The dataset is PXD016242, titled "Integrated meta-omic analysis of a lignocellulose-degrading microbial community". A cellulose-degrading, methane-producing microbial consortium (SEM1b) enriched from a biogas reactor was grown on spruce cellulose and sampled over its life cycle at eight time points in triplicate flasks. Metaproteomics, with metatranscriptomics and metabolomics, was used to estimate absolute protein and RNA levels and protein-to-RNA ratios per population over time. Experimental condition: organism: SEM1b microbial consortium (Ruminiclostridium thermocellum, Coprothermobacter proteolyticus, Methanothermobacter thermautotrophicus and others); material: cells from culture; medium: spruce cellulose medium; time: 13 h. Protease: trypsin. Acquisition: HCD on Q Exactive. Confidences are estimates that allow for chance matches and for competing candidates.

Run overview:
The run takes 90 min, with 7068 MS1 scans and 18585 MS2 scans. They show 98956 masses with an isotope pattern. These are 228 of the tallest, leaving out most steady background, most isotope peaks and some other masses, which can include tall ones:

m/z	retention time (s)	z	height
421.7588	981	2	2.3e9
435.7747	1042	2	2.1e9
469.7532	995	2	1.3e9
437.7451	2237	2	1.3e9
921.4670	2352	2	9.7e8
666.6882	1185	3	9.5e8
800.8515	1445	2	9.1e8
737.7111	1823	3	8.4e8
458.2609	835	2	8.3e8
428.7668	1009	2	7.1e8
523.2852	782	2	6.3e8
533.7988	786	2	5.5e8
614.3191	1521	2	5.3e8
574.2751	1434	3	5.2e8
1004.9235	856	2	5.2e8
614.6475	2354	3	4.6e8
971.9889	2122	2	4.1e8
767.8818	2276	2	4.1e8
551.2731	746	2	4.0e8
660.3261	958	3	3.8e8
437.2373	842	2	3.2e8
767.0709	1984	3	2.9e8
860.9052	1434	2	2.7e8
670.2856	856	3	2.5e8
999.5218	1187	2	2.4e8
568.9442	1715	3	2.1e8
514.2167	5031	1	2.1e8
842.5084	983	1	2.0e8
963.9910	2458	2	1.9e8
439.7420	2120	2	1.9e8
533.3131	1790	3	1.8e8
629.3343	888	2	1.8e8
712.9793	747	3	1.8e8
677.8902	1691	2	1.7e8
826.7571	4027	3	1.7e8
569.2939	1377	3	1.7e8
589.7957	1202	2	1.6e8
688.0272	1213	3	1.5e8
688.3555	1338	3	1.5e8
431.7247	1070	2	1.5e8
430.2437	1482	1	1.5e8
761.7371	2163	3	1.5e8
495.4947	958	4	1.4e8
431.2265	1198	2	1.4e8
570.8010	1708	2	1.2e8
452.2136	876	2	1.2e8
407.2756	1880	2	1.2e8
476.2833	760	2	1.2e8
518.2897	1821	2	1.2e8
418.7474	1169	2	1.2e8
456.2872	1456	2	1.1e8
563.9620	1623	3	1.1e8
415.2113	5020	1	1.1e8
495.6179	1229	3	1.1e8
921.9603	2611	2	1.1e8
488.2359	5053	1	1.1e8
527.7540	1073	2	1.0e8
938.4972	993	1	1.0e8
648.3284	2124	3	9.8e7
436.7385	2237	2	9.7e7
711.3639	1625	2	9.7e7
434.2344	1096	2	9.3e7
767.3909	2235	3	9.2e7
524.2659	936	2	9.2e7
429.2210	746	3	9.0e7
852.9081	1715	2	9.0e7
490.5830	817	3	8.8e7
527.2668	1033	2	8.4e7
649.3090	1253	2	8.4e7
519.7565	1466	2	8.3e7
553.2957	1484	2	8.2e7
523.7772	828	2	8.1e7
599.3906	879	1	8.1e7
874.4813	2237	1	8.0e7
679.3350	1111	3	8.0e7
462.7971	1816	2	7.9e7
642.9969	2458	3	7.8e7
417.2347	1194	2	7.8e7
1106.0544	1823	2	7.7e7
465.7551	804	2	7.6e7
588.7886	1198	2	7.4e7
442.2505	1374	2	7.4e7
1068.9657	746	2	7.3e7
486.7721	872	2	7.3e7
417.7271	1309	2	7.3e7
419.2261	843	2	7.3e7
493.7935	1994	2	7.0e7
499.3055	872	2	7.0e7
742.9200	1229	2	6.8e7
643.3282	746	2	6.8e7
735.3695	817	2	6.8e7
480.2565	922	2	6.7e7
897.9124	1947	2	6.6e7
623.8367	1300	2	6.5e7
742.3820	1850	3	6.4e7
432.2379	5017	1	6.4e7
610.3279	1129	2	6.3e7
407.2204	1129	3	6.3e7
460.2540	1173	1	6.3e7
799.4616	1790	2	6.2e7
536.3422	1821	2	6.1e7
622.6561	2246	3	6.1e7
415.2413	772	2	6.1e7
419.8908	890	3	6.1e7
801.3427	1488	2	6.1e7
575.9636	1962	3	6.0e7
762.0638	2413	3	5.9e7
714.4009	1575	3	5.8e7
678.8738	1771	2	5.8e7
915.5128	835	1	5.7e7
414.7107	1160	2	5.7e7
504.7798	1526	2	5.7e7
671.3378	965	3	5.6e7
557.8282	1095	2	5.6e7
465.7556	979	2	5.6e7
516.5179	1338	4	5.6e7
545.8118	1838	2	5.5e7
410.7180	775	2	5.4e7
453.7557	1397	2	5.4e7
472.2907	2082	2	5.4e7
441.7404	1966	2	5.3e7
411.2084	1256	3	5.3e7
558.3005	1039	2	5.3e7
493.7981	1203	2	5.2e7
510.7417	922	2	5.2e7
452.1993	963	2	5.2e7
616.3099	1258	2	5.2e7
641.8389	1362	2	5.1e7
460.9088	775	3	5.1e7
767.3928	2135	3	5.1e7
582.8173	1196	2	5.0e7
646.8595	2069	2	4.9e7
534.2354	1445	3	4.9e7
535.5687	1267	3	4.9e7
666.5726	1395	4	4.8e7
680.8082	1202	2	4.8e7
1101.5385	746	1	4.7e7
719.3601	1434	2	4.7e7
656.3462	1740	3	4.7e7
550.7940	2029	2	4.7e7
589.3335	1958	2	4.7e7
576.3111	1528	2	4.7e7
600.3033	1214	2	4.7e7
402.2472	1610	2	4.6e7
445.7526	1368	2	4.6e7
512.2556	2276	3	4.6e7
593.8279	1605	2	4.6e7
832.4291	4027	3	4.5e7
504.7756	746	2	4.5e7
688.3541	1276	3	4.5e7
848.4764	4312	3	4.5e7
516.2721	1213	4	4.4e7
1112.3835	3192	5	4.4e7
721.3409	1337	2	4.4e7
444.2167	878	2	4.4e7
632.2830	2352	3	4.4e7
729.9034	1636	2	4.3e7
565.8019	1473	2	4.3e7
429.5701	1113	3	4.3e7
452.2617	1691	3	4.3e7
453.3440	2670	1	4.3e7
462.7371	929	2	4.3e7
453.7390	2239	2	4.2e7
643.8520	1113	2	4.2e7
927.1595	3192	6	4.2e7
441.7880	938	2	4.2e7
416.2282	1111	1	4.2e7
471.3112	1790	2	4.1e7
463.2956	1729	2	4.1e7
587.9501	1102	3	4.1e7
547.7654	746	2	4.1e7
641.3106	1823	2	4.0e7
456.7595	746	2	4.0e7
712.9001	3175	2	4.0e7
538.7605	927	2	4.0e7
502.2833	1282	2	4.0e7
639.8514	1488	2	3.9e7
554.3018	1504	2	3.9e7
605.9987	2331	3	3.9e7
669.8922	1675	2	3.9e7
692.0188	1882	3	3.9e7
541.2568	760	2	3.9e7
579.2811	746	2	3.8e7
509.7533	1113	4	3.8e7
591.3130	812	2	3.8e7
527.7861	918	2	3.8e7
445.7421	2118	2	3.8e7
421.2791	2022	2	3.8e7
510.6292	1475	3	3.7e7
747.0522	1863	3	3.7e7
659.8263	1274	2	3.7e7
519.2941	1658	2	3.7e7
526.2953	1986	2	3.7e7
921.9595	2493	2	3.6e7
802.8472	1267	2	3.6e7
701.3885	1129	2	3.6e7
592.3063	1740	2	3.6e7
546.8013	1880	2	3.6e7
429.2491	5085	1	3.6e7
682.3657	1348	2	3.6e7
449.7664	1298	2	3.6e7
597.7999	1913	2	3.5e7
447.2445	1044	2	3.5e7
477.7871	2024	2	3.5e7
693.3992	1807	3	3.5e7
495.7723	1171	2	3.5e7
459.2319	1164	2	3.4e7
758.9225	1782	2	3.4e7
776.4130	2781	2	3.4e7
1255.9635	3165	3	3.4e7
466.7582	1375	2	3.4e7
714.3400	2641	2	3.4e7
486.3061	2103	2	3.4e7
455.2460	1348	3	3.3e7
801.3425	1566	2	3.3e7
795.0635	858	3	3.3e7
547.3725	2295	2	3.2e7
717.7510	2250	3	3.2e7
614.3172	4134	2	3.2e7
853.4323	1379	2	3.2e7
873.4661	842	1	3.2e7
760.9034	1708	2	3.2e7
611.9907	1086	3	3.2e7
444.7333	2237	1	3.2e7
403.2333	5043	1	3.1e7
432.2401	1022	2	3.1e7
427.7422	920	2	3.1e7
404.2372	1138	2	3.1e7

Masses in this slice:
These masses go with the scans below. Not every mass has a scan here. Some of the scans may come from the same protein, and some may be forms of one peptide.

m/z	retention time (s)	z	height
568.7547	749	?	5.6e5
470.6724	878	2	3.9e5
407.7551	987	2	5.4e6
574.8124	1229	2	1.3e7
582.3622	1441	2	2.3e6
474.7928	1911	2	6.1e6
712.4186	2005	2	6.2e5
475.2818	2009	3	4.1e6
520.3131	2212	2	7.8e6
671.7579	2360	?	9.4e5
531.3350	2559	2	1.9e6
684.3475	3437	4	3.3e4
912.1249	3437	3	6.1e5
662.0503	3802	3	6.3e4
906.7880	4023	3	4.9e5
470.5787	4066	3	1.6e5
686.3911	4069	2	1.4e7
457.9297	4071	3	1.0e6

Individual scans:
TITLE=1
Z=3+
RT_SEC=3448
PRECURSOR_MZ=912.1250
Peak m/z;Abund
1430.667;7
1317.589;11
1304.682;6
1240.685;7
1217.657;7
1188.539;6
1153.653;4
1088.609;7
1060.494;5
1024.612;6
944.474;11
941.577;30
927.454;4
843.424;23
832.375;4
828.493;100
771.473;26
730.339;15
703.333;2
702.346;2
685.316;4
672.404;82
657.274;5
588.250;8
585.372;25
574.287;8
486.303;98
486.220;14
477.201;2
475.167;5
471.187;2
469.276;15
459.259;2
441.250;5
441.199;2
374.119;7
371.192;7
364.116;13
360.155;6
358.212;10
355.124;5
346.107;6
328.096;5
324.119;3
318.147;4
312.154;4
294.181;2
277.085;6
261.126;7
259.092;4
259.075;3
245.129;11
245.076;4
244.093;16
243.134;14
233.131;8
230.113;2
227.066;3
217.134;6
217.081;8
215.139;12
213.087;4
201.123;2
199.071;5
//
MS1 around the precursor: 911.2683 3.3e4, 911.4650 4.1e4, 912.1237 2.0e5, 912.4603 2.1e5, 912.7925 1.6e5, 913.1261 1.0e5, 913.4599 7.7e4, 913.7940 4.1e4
Annotated peaks: y4 (486.30); y5 (585.37); y6 (672.40); y7 (771.47); y8 (828.49); y9 (941.58); y10 (1088.61); y11 (1217.66); y12 (1304.68); b2 (243.13); b3 (371.19); b4 (486.22); b6 (730.34); b7 (843.42); b8 (944.47); b10 (1188.54); b11 (1317.59); b12 (1430.67); y4-NH3 (469.28); y10-CH4SO (1024.61); y11-CH4SO (1153.65); y12-CH4SO (1240.69); b8-NH3 (927.45); a2 (215.14); a6 (702.35); internal TD-H2O (199.07); internal LS (201.12); internal DP (213.09); internal TD (217.08); internal PF-CO (217.13); internal DE-H2O (227.07); internal M(+15.99)L-CO (233.13); internal QD (244.09); internal DE (245.08); internal PF (245.13); internal EM(+15.99)-H2O (259.08); internal EE (259.09); internal M(+15.99)L (261.13); internal EM(+15.99) (277.09); internal M(+15.99)LG (318.15); internal SEM(+15.99)-H2O (346.11); internal PFL (358.21); internal DPF (360.16); internal SEM(+15.99) (364.12); internal DEE (374.12); internal PFLT (459.26); internal TDEE (475.17); internal LSEM(+15.99) (477.20); internal PFLTD (574.29); internal PFLTDE (703.33)
Proposed sequence: LEQDPFLTDEELSEM(+15.99)LGVSVPTIR [secure, 99%]

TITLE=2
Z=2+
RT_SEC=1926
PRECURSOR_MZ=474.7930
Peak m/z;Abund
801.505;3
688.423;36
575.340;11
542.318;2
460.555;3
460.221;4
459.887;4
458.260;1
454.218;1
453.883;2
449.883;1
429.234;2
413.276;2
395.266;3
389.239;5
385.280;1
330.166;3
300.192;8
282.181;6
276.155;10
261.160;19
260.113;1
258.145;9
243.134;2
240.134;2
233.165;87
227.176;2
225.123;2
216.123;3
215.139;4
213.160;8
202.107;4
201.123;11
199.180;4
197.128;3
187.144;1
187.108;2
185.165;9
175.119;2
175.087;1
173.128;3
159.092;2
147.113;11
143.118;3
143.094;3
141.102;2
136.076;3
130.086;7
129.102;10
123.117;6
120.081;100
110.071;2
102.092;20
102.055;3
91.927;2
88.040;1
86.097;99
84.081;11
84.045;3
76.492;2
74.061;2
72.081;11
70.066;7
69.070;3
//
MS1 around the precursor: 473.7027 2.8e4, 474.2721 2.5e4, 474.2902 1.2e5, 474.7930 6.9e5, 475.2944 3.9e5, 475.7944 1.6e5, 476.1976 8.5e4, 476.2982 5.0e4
Annotated peaks: y1 (147.11); y2 (276.16); y3 (389.24); y5 (575.34); y6 (688.42); y7 (801.51); b2 (261.16); y1-H2O (129.10); y1-NH3 (130.09); y2-H2O (258.15); y4-H2O (458.26); a2 (233.17); internal SL-CO (173.13); internal LV-CO (185.17); internal VS (187.11); internal IL-CO (199.18); internal SL (201.12); internal LV (213.16); internal LE-CO (215.14); internal LE-H2O (225.12); internal IL (227.18); internal LE (243.13); internal LVS-H2O (282.18); internal LVS (300.19); internal SLE (330.17); internal ILVS (413.28); internal VSLE (429.23); imm. V (72.08); imm. E-H2O (84.05); imm. K-NH3 (84.08); imm. L/I (86.10); imm. E (102.06); imm. F (120.08)
Proposed sequence: FILVSLEK [probable, 90%]

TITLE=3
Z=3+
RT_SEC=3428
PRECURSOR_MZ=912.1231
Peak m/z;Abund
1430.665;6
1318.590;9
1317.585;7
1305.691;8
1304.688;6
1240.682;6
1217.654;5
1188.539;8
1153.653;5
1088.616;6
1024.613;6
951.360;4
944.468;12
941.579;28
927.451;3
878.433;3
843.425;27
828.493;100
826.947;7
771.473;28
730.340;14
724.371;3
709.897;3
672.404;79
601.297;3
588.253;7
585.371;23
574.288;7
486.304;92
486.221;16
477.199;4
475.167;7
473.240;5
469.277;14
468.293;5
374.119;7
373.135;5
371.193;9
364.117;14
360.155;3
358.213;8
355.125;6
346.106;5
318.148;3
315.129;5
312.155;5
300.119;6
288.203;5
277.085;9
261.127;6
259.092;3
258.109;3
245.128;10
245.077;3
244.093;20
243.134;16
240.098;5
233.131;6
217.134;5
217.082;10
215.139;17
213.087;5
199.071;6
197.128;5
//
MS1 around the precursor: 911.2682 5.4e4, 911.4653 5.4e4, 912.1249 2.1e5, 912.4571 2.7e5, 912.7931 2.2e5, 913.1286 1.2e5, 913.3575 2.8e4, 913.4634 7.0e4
Same precursor as scan 1 and at about the same time. Recurring here: that scan's y5, y6, y7, y8, y9, y10, y11 and y12.
Annotated peaks: y2 (288.20); y4 (486.30); y5 (585.37); y6 (672.40); y7 (771.47); y8 (828.49); y9 (941.58); y10 (1088.62); y11 (1217.65); y12 (1304.69); b2 (243.13); b3 (371.19); b4 (486.22); b6 (730.34); b7 (843.43); b8 (944.47); b10 (1188.54); b11 (1317.59); b12 (1430.67); y4-H2O (468.29); y4-NH3 (469.28); y10-CH4SO (1024.61); y11-CH4SO (1153.65); y12-CH4SO (1240.68); b8-NH3 (927.45); a2 (215.14); internal VP (197.13); internal TD-H2O (199.07); internal DP (213.09); internal TD (217.08); internal PF-CO (217.13); internal M(+15.99)L-CO (233.13); internal EQ-H2O (240.10); internal QD (244.09); internal DE (245.08); internal PF (245.13); internal EQ (258.11); internal EE (259.09); internal M(+15.99)L (261.13); internal EM(+15.99) (277.09); internal M(+15.99)LG (318.15); internal SEM(+15.99)-H2O (346.11); internal EQD-H2O (355.13); internal PFL (358.21); internal DPF (360.16); internal SEM(+15.99) (364.12); internal EQD (373.14); internal DEE (374.12); internal DPFL (473.24); internal TDEE (475.17); internal LSEM(+15.99) (477.20); internal PFLTD (574.29); y12 isotope (1305.69); b11 isotope (1318.59)
Proposed sequence: LEQDPFLTDEELSEM(+15.99)LGVSVPTIR [secure, 99%]

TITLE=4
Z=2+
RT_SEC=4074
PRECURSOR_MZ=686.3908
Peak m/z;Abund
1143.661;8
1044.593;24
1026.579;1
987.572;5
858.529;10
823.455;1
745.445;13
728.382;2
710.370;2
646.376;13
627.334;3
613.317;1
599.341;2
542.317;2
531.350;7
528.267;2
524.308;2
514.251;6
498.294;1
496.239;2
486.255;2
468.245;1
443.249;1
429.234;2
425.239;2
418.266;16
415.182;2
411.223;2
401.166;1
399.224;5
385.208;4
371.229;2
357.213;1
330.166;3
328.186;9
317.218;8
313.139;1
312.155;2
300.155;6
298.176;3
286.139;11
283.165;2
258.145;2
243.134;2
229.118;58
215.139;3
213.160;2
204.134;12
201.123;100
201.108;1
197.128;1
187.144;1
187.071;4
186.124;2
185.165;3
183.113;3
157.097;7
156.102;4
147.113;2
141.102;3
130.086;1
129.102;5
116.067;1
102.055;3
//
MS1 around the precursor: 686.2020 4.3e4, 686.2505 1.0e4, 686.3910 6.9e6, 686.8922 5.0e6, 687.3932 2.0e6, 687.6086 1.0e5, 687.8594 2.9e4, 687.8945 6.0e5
Annotated peaks: y1 (147.11); y2 (204.13); y3 (317.22); y4 (418.27); y5 (531.35); y6 (646.38); y7 (745.45); y8 (858.53); y9 (987.57); y10 (1044.59); y11 (1143.66); b2 (229.12); b3 (328.19); b4 (385.21); b5 (514.25); b6 (627.33); y1-H2O (129.10); y1-NH3 (130.09); y2-H2O (186.12); y10-H2O (1026.58); b5-H2O (496.24); a2 (201.12); a4 (357.21); a5 (486.26); a6 (599.34); internal VG (157.10); internal IV-CO (185.17); internal GE (187.07); internal IT-CO (187.14); internal IT-H2O (197.13); internal IV (213.16); internal IT (215.14); internal EL (243.13); internal VGE (286.14); internal GEL (300.16); internal DIT-H2O (312.16); internal DIT (330.17); internal IVGE (399.22); internal VDIT (429.23); internal DITL (443.25); imm. E (102.06)
Proposed sequence: DIVGELVDITLGK [secure, 99%]

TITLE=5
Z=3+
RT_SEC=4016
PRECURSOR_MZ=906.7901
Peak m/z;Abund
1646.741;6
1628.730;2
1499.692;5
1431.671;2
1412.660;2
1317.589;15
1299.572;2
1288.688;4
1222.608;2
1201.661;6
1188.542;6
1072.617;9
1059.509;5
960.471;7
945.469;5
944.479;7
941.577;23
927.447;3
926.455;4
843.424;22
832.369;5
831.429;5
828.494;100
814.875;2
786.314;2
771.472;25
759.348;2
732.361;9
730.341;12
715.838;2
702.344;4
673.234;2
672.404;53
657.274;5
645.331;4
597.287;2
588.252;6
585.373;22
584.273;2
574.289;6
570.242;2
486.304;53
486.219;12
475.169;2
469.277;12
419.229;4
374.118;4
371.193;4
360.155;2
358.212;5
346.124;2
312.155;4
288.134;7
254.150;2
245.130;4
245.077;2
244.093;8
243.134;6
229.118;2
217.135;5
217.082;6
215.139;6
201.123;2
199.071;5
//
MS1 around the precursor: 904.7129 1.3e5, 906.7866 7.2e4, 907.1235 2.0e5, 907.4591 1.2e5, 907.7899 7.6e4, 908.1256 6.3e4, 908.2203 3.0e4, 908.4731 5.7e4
Against scan 3, this peptide measures about 16.00 Da lighter. Recurring here: scan 3's b10, b11, y4, y5, y6, y7, y8 and y9. Shifted by that mass: that scan's y10 to 1072.62, y11 to 1201.66, y12 to 1288.69.
Annotated peaks: y4 (486.30); y5 (585.37); y6 (672.40); y7 (771.47); y8 (828.49); y9 (941.58); y10 (1072.62); y11 (1201.66); y12 (1288.69); b2 (243.13); b3 (371.19); b4 (486.22); b6 (730.34); b7 (843.42); b8 (944.48); b9 (1059.51); b10 (1188.54); b11 (1317.59); b14 (1646.74); y4-NH3 (469.28); b8-H2O (926.46); b8-NH3 (927.45); b11-H2O (1299.57); b12-H2O (1412.66); b13-H2O (1499.69); b14-H2O (1628.73); a2 (215.14); a6 (702.34); internal TD-H2O (199.07); internal LS (201.12); internal TD (217.08); internal PF-CO (217.14); internal QD (244.09); internal DE (245.08); internal PF (245.13); internal TDE (346.12); internal PFL (358.21); internal DPF (360.16); internal DEE (374.12); internal TDEE (475.17); internal PFLTD (574.29)
Proposed sequence: LEQDPFLTDEELSEMLGVSVPTIR [secure, 99%]

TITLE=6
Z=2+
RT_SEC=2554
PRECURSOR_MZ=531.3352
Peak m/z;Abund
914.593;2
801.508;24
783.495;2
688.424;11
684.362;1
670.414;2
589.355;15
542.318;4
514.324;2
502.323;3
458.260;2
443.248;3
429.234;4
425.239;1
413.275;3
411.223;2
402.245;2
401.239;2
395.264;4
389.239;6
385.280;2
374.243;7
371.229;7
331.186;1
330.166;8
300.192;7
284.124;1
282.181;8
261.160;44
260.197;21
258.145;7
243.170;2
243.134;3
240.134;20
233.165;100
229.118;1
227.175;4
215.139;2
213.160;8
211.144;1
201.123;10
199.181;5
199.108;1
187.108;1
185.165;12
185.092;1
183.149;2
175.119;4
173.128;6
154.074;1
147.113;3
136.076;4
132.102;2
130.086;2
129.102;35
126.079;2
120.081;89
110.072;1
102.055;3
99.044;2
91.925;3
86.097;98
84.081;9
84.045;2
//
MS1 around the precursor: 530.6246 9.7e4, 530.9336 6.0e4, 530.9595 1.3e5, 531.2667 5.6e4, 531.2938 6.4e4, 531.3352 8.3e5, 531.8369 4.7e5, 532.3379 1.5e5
Against scan 2, the neutral mass is about 113.08 Da heavier. Shared peaks include scan 2's b2. Shifted by that mass: that scan's y1 to 260.20 (y2 here), y2 to 389.24 (y3 here), y3 to 502.32 (y4 here), y5 to 688.42 (y6 here), y6 to 801.51 (y7 here).
Annotated peaks: y1 (132.10); y2 (260.20); y3 (389.24); y4 (502.32); y5 (589.36); y6 (688.42); y7 (801.51); y8 (914.59); b2 (261.16); b3 (374.24); y2-NH3 (243.17); y3-H2O (371.23); y6-H2O (670.41); y7-H2O (783.50); a2 (233.17); internal SL-CO (173.13); internal LV-CO (185.17); internal VS (187.11); internal IL-CO (199.18); internal SL (201.12); internal LV (213.16); internal LE-CO (215.14); internal IL (227.18); internal EK-H2O (240.13); internal LE (243.13); internal EK (258.15); internal LVS-H2O (282.18); internal LVS (300.19); internal SLE (330.17); internal ILVS (413.28); internal VSLE (429.23); internal SLEK (458.26); imm. E-H2O (84.05); imm. K-NH3 (84.08); imm. L/I (86.10); imm. E (102.06); imm. F (120.08)
Proposed sequence: FILVSLEKI [secure, 99%]

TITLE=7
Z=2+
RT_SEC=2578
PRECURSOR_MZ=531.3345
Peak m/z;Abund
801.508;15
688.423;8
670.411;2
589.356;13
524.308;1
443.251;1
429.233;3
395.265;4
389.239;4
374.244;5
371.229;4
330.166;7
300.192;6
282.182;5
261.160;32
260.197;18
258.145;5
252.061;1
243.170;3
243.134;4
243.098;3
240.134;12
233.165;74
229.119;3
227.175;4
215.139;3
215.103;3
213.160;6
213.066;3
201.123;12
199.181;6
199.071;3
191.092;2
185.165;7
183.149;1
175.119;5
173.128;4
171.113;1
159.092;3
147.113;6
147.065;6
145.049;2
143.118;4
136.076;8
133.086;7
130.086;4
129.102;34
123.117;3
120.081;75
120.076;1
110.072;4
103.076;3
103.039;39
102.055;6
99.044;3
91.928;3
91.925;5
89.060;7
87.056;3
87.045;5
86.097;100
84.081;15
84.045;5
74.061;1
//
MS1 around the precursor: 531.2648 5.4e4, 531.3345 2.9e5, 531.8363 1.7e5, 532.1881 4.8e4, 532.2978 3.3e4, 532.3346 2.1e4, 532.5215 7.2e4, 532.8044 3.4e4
The same precursor as scan 6 and at about the same time. Shared peaks include scan 6's b2, b3, y2, y3, y5, y6 and y7.
Annotated peaks: y2 (260.20); y3 (389.24); y5 (589.36); y6 (688.42); y7 (801.51); b2 (261.16); b3 (374.24); y2-NH3 (243.17); y3-H2O (371.23); y6-H2O (670.41); a2 (233.17); internal SL-CO (173.13); internal LV-CO (185.17); internal IL-CO (199.18); internal SL (201.12); internal LV (213.16); internal LE-CO (215.14); internal IL (227.18); internal EK-H2O (240.13); internal LE (243.13); internal EK (258.15); internal LVS-H2O (282.18); internal LVS (300.19); internal SLE (330.17); internal VSLE (429.23); imm. E-H2O (84.05); imm. K-NH3 (84.08); imm. L/I (86.10); imm. E (102.06); imm. F (120.08)
Proposed sequence: FILVSLEKI [secure, 98%]

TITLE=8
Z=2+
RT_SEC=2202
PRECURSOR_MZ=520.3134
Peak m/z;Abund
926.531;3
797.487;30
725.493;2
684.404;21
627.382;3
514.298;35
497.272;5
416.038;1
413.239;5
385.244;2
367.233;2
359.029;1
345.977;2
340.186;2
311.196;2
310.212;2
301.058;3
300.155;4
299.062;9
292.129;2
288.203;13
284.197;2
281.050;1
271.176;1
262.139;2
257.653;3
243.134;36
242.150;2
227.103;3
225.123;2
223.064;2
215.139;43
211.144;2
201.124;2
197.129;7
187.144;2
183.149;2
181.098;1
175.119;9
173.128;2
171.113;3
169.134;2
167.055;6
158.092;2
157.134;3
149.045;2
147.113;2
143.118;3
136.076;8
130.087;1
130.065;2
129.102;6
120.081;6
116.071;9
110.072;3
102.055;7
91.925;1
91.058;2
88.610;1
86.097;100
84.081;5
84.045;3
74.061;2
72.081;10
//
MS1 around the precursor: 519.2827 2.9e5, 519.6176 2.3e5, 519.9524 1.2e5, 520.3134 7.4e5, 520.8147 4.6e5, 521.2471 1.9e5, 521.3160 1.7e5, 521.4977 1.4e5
Annotated peaks: y1 (175.12); y2 (288.20); y4 (514.30); y4^2+ (257.65); y5 (627.38); y6 (684.40); y7 (797.49); y8 (926.53); b2 (243.13); b4 (413.24); y1-NH3 (158.09); y2-NH3 (271.18); y4-NH3 (497.27); b2-H2O (225.12); a2 (215.14); a4 (385.24); internal LG-CO (143.12); internal LG (171.11); internal IP-CO (183.15); internal IP (211.14); internal PE (227.10); internal LGI (284.20); internal ELG (300.16); internal IPE (340.19); imm. E-H2O (84.05); imm. L/I (86.10); imm. E (102.06)
Proposed sequence: LELGIPELR [secure, 99%]

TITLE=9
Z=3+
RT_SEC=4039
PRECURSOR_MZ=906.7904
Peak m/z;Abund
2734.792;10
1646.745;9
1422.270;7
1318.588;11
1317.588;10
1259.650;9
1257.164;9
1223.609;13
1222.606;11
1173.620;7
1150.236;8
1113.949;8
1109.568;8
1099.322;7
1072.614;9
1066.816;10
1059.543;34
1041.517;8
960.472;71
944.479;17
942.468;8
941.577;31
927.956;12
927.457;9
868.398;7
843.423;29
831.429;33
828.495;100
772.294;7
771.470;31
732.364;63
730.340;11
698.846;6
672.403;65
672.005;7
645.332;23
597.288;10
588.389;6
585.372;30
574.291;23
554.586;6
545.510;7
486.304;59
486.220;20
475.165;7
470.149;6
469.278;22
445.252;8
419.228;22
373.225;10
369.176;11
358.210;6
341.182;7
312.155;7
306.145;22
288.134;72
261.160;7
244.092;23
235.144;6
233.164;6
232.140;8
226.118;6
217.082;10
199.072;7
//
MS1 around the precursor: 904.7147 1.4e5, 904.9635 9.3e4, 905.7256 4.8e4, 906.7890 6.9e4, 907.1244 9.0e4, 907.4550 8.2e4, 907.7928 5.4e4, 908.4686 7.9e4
Same precursor as scan 5 and at about the same time. Shared peaks include scan 5's b14, y4, y5, y6, y7, y8, y9 and y10.
Annotated peaks: y4 (486.30); y5 (585.37); y6 (672.40); y7 (771.47); y8 (828.50); y9 (941.58); y10 (1072.61); b4 (486.22); b6 (730.34); b7 (843.42); b8 (944.48); b11 (1317.59); b14 (1646.75); y4-NH3 (469.28); y4-NH3^2+ (235.14); y19-H2O^2+ (1059.54); internal TD-H2O (199.07); internal TD (217.08); internal FL-CO (233.16); internal QD (244.09); internal FL (261.16); internal PFL (358.21); internal TDEE (475.17); internal PFLTD (574.29); b11 isotope (1318.59)
Proposed sequence: LEQDPFLTDEELSEMLGVSVPTIR [secure, 99%]

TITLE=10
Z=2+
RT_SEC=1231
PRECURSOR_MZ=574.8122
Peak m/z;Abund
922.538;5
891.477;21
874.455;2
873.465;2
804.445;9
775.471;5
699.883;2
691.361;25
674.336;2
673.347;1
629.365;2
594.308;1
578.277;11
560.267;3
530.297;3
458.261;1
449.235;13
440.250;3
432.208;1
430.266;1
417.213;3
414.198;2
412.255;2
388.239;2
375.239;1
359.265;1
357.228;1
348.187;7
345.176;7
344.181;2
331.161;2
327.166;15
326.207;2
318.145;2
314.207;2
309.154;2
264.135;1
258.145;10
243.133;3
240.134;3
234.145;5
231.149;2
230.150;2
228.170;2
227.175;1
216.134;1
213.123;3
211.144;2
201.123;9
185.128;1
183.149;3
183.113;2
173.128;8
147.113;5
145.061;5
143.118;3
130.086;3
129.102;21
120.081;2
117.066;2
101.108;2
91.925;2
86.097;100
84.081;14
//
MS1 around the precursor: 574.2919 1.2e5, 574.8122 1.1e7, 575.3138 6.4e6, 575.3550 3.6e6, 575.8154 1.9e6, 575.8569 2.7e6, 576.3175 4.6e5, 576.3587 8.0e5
Annotated peaks: y1 (147.11); y2 (234.15); y3 (348.19); y4 (449.24); y5 (578.28); y6 (691.36); y7 (804.45); y8 (891.48); b2 (145.06); b3 (258.15); b4 (345.18); b5 (458.26); y1-H2O (129.10); y1-NH3 (130.09); y2-H2O (216.13); y3-NH3 (331.16); y4-NH3 (432.21); y5-H2O (560.27); y6-H2O (673.35); y6-NH3 (674.34); y8-H2O (873.47); y8-NH3 (874.46); b3-H2O (240.13); b4-H2O (327.17); b5-H2O (440.25); a2 (117.07); a3 (230.15); a5 (430.27); internal IS-CO (173.13); internal IS-H2O (183.11); internal IS (201.12); internal IL (227.18); internal LE (243.13); internal ISI (314.21); internal LET (344.18); imm. K-NH3 (84.08); imm. L/I (86.10); imm. K (101.11)
Proposed sequence: SGISILETNSK [secure, 99%]

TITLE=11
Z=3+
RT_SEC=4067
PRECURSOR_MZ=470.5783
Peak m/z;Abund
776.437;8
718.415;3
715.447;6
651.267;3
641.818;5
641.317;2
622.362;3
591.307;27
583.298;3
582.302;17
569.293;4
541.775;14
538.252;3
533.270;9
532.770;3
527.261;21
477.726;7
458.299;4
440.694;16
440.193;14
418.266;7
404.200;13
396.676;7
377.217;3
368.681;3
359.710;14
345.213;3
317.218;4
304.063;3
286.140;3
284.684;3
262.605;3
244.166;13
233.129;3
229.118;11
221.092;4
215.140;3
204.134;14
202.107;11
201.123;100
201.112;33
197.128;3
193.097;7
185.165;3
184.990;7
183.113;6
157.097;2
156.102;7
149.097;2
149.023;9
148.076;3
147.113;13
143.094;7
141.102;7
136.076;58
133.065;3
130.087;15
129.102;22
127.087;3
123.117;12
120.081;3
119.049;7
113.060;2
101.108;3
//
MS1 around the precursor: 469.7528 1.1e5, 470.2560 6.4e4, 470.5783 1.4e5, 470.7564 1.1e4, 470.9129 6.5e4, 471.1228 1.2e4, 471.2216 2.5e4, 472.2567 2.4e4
Compared with scan 4, this peptide measures about 37.95 Da heavier. Recurring here: that scan's b2, y1, y2, y3 and y4.
Annotated peaks: y1 (147.11); y2 (204.13); y3 (317.22); y4 (418.27); y10^2+ (541.78); y11^2+ (591.31); b2 (229.12); y1-H2O (129.10); y1-NH3 (130.09); y10-H2O^2+ (532.77); y11-H2O^2+ (582.30); a2 (201.12); internal VGE (286.14); imm. K (101.11)
Proposed sequence: DIVGELVDITLGK with a calcium ion in place of two protons (+37.947 Da) (unlocalised) [probable, 90%]

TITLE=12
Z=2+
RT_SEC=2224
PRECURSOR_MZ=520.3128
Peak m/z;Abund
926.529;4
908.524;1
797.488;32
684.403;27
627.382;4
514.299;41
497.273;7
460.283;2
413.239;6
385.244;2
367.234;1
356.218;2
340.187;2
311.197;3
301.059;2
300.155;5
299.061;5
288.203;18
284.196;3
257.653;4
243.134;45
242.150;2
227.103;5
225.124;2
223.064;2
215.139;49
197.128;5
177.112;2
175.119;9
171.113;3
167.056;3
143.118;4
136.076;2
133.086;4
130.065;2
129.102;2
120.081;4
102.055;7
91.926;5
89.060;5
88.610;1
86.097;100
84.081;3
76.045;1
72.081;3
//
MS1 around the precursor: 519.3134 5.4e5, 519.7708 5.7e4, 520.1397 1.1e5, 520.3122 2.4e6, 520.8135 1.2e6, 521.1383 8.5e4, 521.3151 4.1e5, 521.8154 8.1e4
Same precursor as scan 8 and at about the same time. The peaks in common include scan 8's y1, y2, y4, y4^2+, y5, y6, y7 and y8.
Annotated peaks: y1 (175.12); y2 (288.20); y4 (514.30); y4^2+ (257.65); y5 (627.38); y6 (684.40); y7 (797.49); y8 (926.53); b2 (243.13); b3 (356.22); b4 (413.24); y4-NH3 (497.27); y8-H2O (908.52); b2-H2O (225.12); a2 (215.14); a4 (385.24); internal LG-CO (143.12); internal LG (171.11); internal PE (227.10); internal LGI (284.20); internal ELG (300.16); internal IPE (340.19); imm. L/I (86.10); imm. E (102.06)
Proposed sequence: LELGIPELR [secure, 99%]

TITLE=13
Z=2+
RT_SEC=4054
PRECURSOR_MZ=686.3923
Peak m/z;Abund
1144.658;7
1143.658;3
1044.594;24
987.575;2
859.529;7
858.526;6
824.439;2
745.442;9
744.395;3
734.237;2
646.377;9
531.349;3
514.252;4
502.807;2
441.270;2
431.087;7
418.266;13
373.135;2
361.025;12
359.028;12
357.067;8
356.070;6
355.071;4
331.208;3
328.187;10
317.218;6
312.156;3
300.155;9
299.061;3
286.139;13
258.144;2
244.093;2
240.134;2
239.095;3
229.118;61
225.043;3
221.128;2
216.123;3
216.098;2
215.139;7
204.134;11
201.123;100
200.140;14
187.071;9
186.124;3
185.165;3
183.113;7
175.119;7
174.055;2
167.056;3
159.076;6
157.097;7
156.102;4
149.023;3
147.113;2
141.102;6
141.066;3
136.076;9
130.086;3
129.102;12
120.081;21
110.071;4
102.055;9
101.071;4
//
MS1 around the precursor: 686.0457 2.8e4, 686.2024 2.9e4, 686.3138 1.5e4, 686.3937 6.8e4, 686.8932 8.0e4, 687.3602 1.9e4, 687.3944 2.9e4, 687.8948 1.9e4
The same precursor as scan 4 and at about the same time. Recurring here: scan 4's y4, y5, y6, y7, y8, y9, y10 and y11.
Annotated peaks: y1 (147.11); y2 (204.13); y3 (317.22); y4 (418.27); y5 (531.35); y6 (646.38); y7 (745.44); y8 (858.53); y9 (987.58); y10 (1044.59); y11 (1143.66); b2 (229.12); b3 (328.19); b5 (514.25); y1-H2O (129.10); y1-NH3 (130.09); y2-H2O (186.12); a2 (201.12); internal VG (157.10); internal GE-CO (159.08); internal GE (187.07); internal IT (215.14); internal VGE (286.14); internal GEL (300.16); internal LVDI (441.27); imm. E (102.06)
Proposed sequence: DIVGELVDITLGK [secure, 99%]

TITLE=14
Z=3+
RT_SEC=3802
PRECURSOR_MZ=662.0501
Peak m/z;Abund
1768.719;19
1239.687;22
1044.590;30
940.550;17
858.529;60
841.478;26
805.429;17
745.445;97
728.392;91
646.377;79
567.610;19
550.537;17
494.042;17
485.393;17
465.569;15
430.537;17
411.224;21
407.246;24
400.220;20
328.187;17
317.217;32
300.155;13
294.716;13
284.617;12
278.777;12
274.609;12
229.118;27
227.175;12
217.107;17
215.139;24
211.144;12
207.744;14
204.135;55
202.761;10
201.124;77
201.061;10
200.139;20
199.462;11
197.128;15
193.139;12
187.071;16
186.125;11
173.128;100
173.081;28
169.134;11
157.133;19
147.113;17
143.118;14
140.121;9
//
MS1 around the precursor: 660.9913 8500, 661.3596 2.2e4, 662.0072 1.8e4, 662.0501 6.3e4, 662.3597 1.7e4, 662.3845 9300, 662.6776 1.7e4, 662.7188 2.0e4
Against scan 13, this peptide measures about 612.36 Da heavier. Recurring here: scan 13's y1, y2, y3, y6, y7, y8 and y10. Shifted by that mass: scan 13's b2 to 841.48 (b7 here), b3 to 940.55 (b8 here).
Annotated peaks: y1 (147.11); y2 (204.14); y3 (317.22); y6 (646.38); y7 (745.45); y8 (858.53); y10 (1044.59); b2 (201.12); b6 (728.39); b7 (841.48); b8 (940.55); b11 (1239.69); y2-H2O (186.13); b4-NH3 (411.22); a2 (173.13); internal GE (187.07); internal IT-H2O (197.13); internal IT (215.14); internal DI (229.12); internal GEL (300.16); internal DIV (328.19); internal VK(+57.02)D (400.22)
Proposed sequence: SLQVK(+57.02)DIVGELVDITLGK [favoured, 70%] or none of these [outside chance, 30%]

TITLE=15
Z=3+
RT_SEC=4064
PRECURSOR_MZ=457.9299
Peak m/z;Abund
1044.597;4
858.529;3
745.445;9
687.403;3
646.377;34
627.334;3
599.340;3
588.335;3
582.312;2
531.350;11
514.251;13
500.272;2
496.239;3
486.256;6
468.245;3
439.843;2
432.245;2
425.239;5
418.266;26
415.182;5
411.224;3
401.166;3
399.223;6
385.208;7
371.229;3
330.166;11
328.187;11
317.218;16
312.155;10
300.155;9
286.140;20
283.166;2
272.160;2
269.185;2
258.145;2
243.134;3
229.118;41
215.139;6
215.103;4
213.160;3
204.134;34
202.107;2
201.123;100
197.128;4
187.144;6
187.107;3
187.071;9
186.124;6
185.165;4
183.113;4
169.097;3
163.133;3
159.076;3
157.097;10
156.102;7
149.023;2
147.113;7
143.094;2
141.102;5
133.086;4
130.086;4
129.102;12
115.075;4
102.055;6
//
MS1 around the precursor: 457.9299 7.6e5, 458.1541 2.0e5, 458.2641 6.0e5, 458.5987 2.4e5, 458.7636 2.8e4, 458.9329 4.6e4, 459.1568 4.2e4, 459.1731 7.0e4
Same neutral mass as scan 4, in a different charge state and at about the same time. Recurring here: that scan's y2, y3, y4, y5, y6, y7, y8 and y10.
Annotated peaks: y1 (147.11); y2 (204.13); y3 (317.22); y4 (418.27); y5 (531.35); y6 (646.38); y7 (745.45); y8 (858.53); y10 (1044.60); b2 (229.12); b3 (328.19); b4 (385.21); b5 (514.25); b6 (627.33); y1-H2O (129.10); y1-NH3 (130.09); y2-H2O (186.12); y2-NH3 (187.11); b5-H2O (496.24); a2 (201.12); a5 (486.26); a6 (599.34); internal VG (157.10); internal GE-CO (159.08); internal IV-CO (185.17); internal GE (187.07); internal IT-CO (187.14); internal IT-H2O (197.13); internal IV (213.16); internal VD (215.10); internal IT (215.14); internal EL (243.13); internal TLG (272.16); internal VGE (286.14); internal GEL (300.16); internal DIT-H2O (312.16); internal DIT (330.17); internal IVGE (399.22); imm. E (102.06)
Proposed sequence: DIVGELVDITLGK [secure, 99%]

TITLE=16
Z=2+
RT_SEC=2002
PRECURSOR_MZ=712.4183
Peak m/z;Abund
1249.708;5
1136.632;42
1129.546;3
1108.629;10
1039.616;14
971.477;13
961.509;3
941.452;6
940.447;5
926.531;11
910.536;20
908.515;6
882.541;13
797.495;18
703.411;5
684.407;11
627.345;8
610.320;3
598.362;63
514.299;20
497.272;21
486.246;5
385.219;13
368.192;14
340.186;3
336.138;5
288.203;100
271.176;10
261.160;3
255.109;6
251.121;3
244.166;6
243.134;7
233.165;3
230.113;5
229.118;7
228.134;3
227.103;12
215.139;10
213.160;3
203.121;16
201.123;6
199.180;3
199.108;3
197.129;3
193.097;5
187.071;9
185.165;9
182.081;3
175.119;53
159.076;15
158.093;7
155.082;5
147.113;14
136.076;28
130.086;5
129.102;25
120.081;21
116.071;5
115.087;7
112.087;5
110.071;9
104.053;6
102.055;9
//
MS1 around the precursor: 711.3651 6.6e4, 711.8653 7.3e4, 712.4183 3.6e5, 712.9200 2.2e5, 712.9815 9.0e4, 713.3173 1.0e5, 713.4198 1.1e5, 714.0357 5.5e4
Against scan 8, this peptide measures about 384.21 Da heavier. Recurring here: scan 8's y1, y2, y4, y6, y7 and y8. Shifted by that mass: scan 8's b2 to 627.35 (b5 here).
Annotated peaks: y1 (175.12); y2 (288.20); y4 (514.30); y6 (684.41); y7 (797.50); y8 (926.53); y9 (1039.62); y10^2+ (598.36); b2 (229.12); b3 (385.22); b5 (627.35); b8 (910.54); b10 (1136.63); b11 (1249.71); y1-NH3 (158.09); y2-NH3 (271.18); y4-NH3 (497.27); y8-H2O (908.52); b3-NH3 (368.19); b5-NH3 (610.32); a2 (201.12); a8 (882.54); precursor-H2O^2+ (703.41); internal PE-CO (199.11); internal LE-CO (215.14); internal PE (227.10); internal LE (243.13); internal IPE (340.19); imm. E (102.06); imm. R-NH3 (112.09)
Proposed sequence: LDRLELGIPELR [secure, 99%]

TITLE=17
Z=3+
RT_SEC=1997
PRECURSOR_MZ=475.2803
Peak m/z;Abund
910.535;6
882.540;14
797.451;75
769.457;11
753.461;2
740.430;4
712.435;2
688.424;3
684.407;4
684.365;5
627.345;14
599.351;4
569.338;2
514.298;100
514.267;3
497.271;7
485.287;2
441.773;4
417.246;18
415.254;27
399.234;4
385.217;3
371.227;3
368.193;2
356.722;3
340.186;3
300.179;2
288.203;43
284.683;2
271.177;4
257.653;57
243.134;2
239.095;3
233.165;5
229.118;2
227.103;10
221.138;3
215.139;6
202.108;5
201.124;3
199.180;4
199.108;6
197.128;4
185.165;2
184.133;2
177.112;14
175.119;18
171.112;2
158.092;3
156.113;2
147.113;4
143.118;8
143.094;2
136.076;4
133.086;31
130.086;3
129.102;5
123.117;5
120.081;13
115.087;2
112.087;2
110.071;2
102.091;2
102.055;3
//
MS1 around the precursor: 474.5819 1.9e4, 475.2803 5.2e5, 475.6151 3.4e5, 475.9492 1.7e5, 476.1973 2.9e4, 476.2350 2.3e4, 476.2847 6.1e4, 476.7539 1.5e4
The same neutral mass as scan 16, at another charge and at about the same time. Recurring here: scan 16's b2, b3, b5, b8, y1, y2, y4 and y6.
Annotated peaks: y1 (175.12); y2 (288.20); y3 (417.25); y4 (514.30); y4^2+ (257.65); y6 (684.41); b2 (229.12); b3 (385.22); b5 (627.35); b6 (740.43); b7 (797.45); b8 (910.54); y1-NH3 (158.09); y2-NH3 (271.18); y3-H2O (399.23); y4-NH3 (497.27); b3-NH3 (368.19); a2 (201.12); a5 (599.35); a6 (712.44); a7 (769.46); a8 (882.54); internal LG-CO (143.12); internal LG (171.11); internal PE-CO (199.11); internal LE-CO (215.14); internal PE (227.10); internal LE (243.13); internal IPE (340.19); imm. E (102.06); imm. R-NH3 (112.09)
Proposed sequence: LDRLELGIPELR [secure, 99%]

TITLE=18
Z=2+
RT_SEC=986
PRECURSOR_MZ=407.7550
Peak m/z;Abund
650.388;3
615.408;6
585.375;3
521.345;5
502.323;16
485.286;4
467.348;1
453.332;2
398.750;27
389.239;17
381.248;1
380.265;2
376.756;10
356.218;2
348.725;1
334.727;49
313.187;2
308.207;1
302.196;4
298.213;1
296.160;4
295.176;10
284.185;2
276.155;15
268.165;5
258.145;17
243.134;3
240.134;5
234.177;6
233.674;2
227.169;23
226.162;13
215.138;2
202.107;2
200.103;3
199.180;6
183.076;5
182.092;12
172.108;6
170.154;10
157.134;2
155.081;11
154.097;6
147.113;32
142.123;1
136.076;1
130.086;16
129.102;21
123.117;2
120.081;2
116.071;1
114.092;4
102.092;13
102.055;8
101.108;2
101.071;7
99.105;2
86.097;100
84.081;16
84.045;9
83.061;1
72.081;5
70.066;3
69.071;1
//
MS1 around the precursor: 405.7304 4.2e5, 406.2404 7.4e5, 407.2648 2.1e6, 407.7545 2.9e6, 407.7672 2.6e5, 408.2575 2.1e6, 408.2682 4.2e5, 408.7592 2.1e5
Annotated peaks: y1 (147.11); y2 (276.16); y3 (389.24); y4 (502.32); y5 (615.41); y5^2+ (308.21); b2 (200.10); b3 (313.19); y1-H2O (129.10); y1-NH3 (130.09); y2-H2O (258.15); b2-H2O (182.09); b2-NH3 (183.08); b3-H2O (295.18); b3-NH3 (296.16); b5-H2O (521.35); b6-H2O (650.39); a1 (101.07); a2 (172.11); precursor-H2O^2+ (398.75); internal LE-CO (215.14); internal LE (243.13); internal AIL (298.21); internal LLE (356.22); imm. E-H2O (84.05); imm. K-NH3 (84.08); imm. L/I (86.10); imm. K (101.11); imm. E (102.06)
Proposed sequence: QAILLEK [uncertain, 50%] or QALLLEK [uncertain, 50%]
The I/L forms fit the peaks equally well.

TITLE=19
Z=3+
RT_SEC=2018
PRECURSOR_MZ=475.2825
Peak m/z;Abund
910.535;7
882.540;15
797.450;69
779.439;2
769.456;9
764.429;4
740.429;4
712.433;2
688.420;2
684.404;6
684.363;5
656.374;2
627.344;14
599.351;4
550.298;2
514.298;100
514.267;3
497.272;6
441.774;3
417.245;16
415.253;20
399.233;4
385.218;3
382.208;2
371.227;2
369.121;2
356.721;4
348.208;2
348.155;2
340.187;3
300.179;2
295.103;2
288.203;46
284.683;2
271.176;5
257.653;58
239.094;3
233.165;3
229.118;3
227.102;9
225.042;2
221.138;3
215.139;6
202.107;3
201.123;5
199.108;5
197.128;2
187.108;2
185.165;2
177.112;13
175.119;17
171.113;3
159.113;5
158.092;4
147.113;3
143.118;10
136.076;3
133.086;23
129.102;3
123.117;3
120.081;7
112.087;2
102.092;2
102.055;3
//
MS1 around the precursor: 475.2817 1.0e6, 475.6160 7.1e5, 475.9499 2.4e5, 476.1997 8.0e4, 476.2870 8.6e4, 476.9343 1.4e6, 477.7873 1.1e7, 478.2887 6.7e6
Same neutral mass as scan 16, in a different charge state and at about the same time. Recurring here: scan 16's b2, b3, b5, b8, y1, y2, y4 and y6.
Annotated peaks: y1 (175.12); y2 (288.20); y3 (417.25); y4 (514.30); y4^2+ (257.65); y6 (684.40); b2 (229.12); b3 (385.22); b5 (627.34); b6 (740.43); b7 (797.45); b7^2+ (399.23); b8 (910.54); y1-NH3 (158.09); y2-NH3 (271.18); y4-NH3 (497.27); b7-H2O (779.44); a2 (201.12); a5 (599.35); a6 (712.43); a7 (769.46); a8 (882.54); internal LG-CO (143.12); internal LG (171.11); internal PE-CO (199.11); internal PE (227.10); internal IPE (340.19); imm. E (102.06); imm. R-NH3 (112.09)
Proposed sequence: LDRLELGIPELR [secure, 99%]

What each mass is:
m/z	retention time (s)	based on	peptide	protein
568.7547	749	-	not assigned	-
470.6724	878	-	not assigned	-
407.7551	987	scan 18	QAILLEK (I or L uncertain)	Regulatory protein DeoR (A3DDZ3)
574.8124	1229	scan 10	SGISILETNSK	Regulatory protein DeoR (A3DDZ3)
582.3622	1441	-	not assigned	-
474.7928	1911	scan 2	FILVSLEK	Regulatory protein DeoR (A3DDZ3)
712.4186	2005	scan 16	LDRLELGIPELR	Regulatory protein DeoR (A3DDZ3)
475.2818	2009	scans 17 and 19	LDRLELGIPELR	Regulatory protein DeoR (A3DDZ3)
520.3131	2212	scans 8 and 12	LELGIPELR	Regulatory protein DeoR (A3DDZ3)
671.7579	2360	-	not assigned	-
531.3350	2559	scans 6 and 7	FILVSLEKI	Regulatory protein DeoR (A3DDZ3)
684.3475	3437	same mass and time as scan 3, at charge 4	LEQDPFLTDEELSEM(+15.99)LGVSVPTIR	Regulatory protein DeoR (A3DDZ3)
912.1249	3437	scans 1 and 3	LEQDPFLTDEELSEM(+15.99)LGVSVPTIR	Regulatory protein DeoR (A3DDZ3)
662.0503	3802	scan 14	SLQVK(+57.02)DIVGELVDITLGK (uncertain)	Regulatory protein DeoR (A3DDZ3), if the peptide is right
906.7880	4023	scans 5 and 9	LEQDPFLTDEELSEMLGVSVPTIR	Regulatory protein DeoR (A3DDZ3)
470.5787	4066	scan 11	DIVGELVDITLGK with a calcium ion in place of two protons (+37.947 Da) (unlocalised)	Regulatory protein DeoR (A3DDZ3)
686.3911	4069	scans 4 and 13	DIVGELVDITLGK	Regulatory protein DeoR (A3DDZ3)
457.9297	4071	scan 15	DIVGELVDITLGK	Regulatory protein DeoR (A3DDZ3)

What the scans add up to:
- Scans 1, 2, 3, 4, 5, 6, 7, 8, 9, 10, 11, 12, 13, 15, 16, 17, 18 and 19: 8 peptides of Regulatory protein DeoR (Cthe_0938, A3DDZ3, Acetivibrio thermocellus). These scans cover residues 12-54, 75-98 and 180-188 of its 188 residues. Scan 14 may belong here too.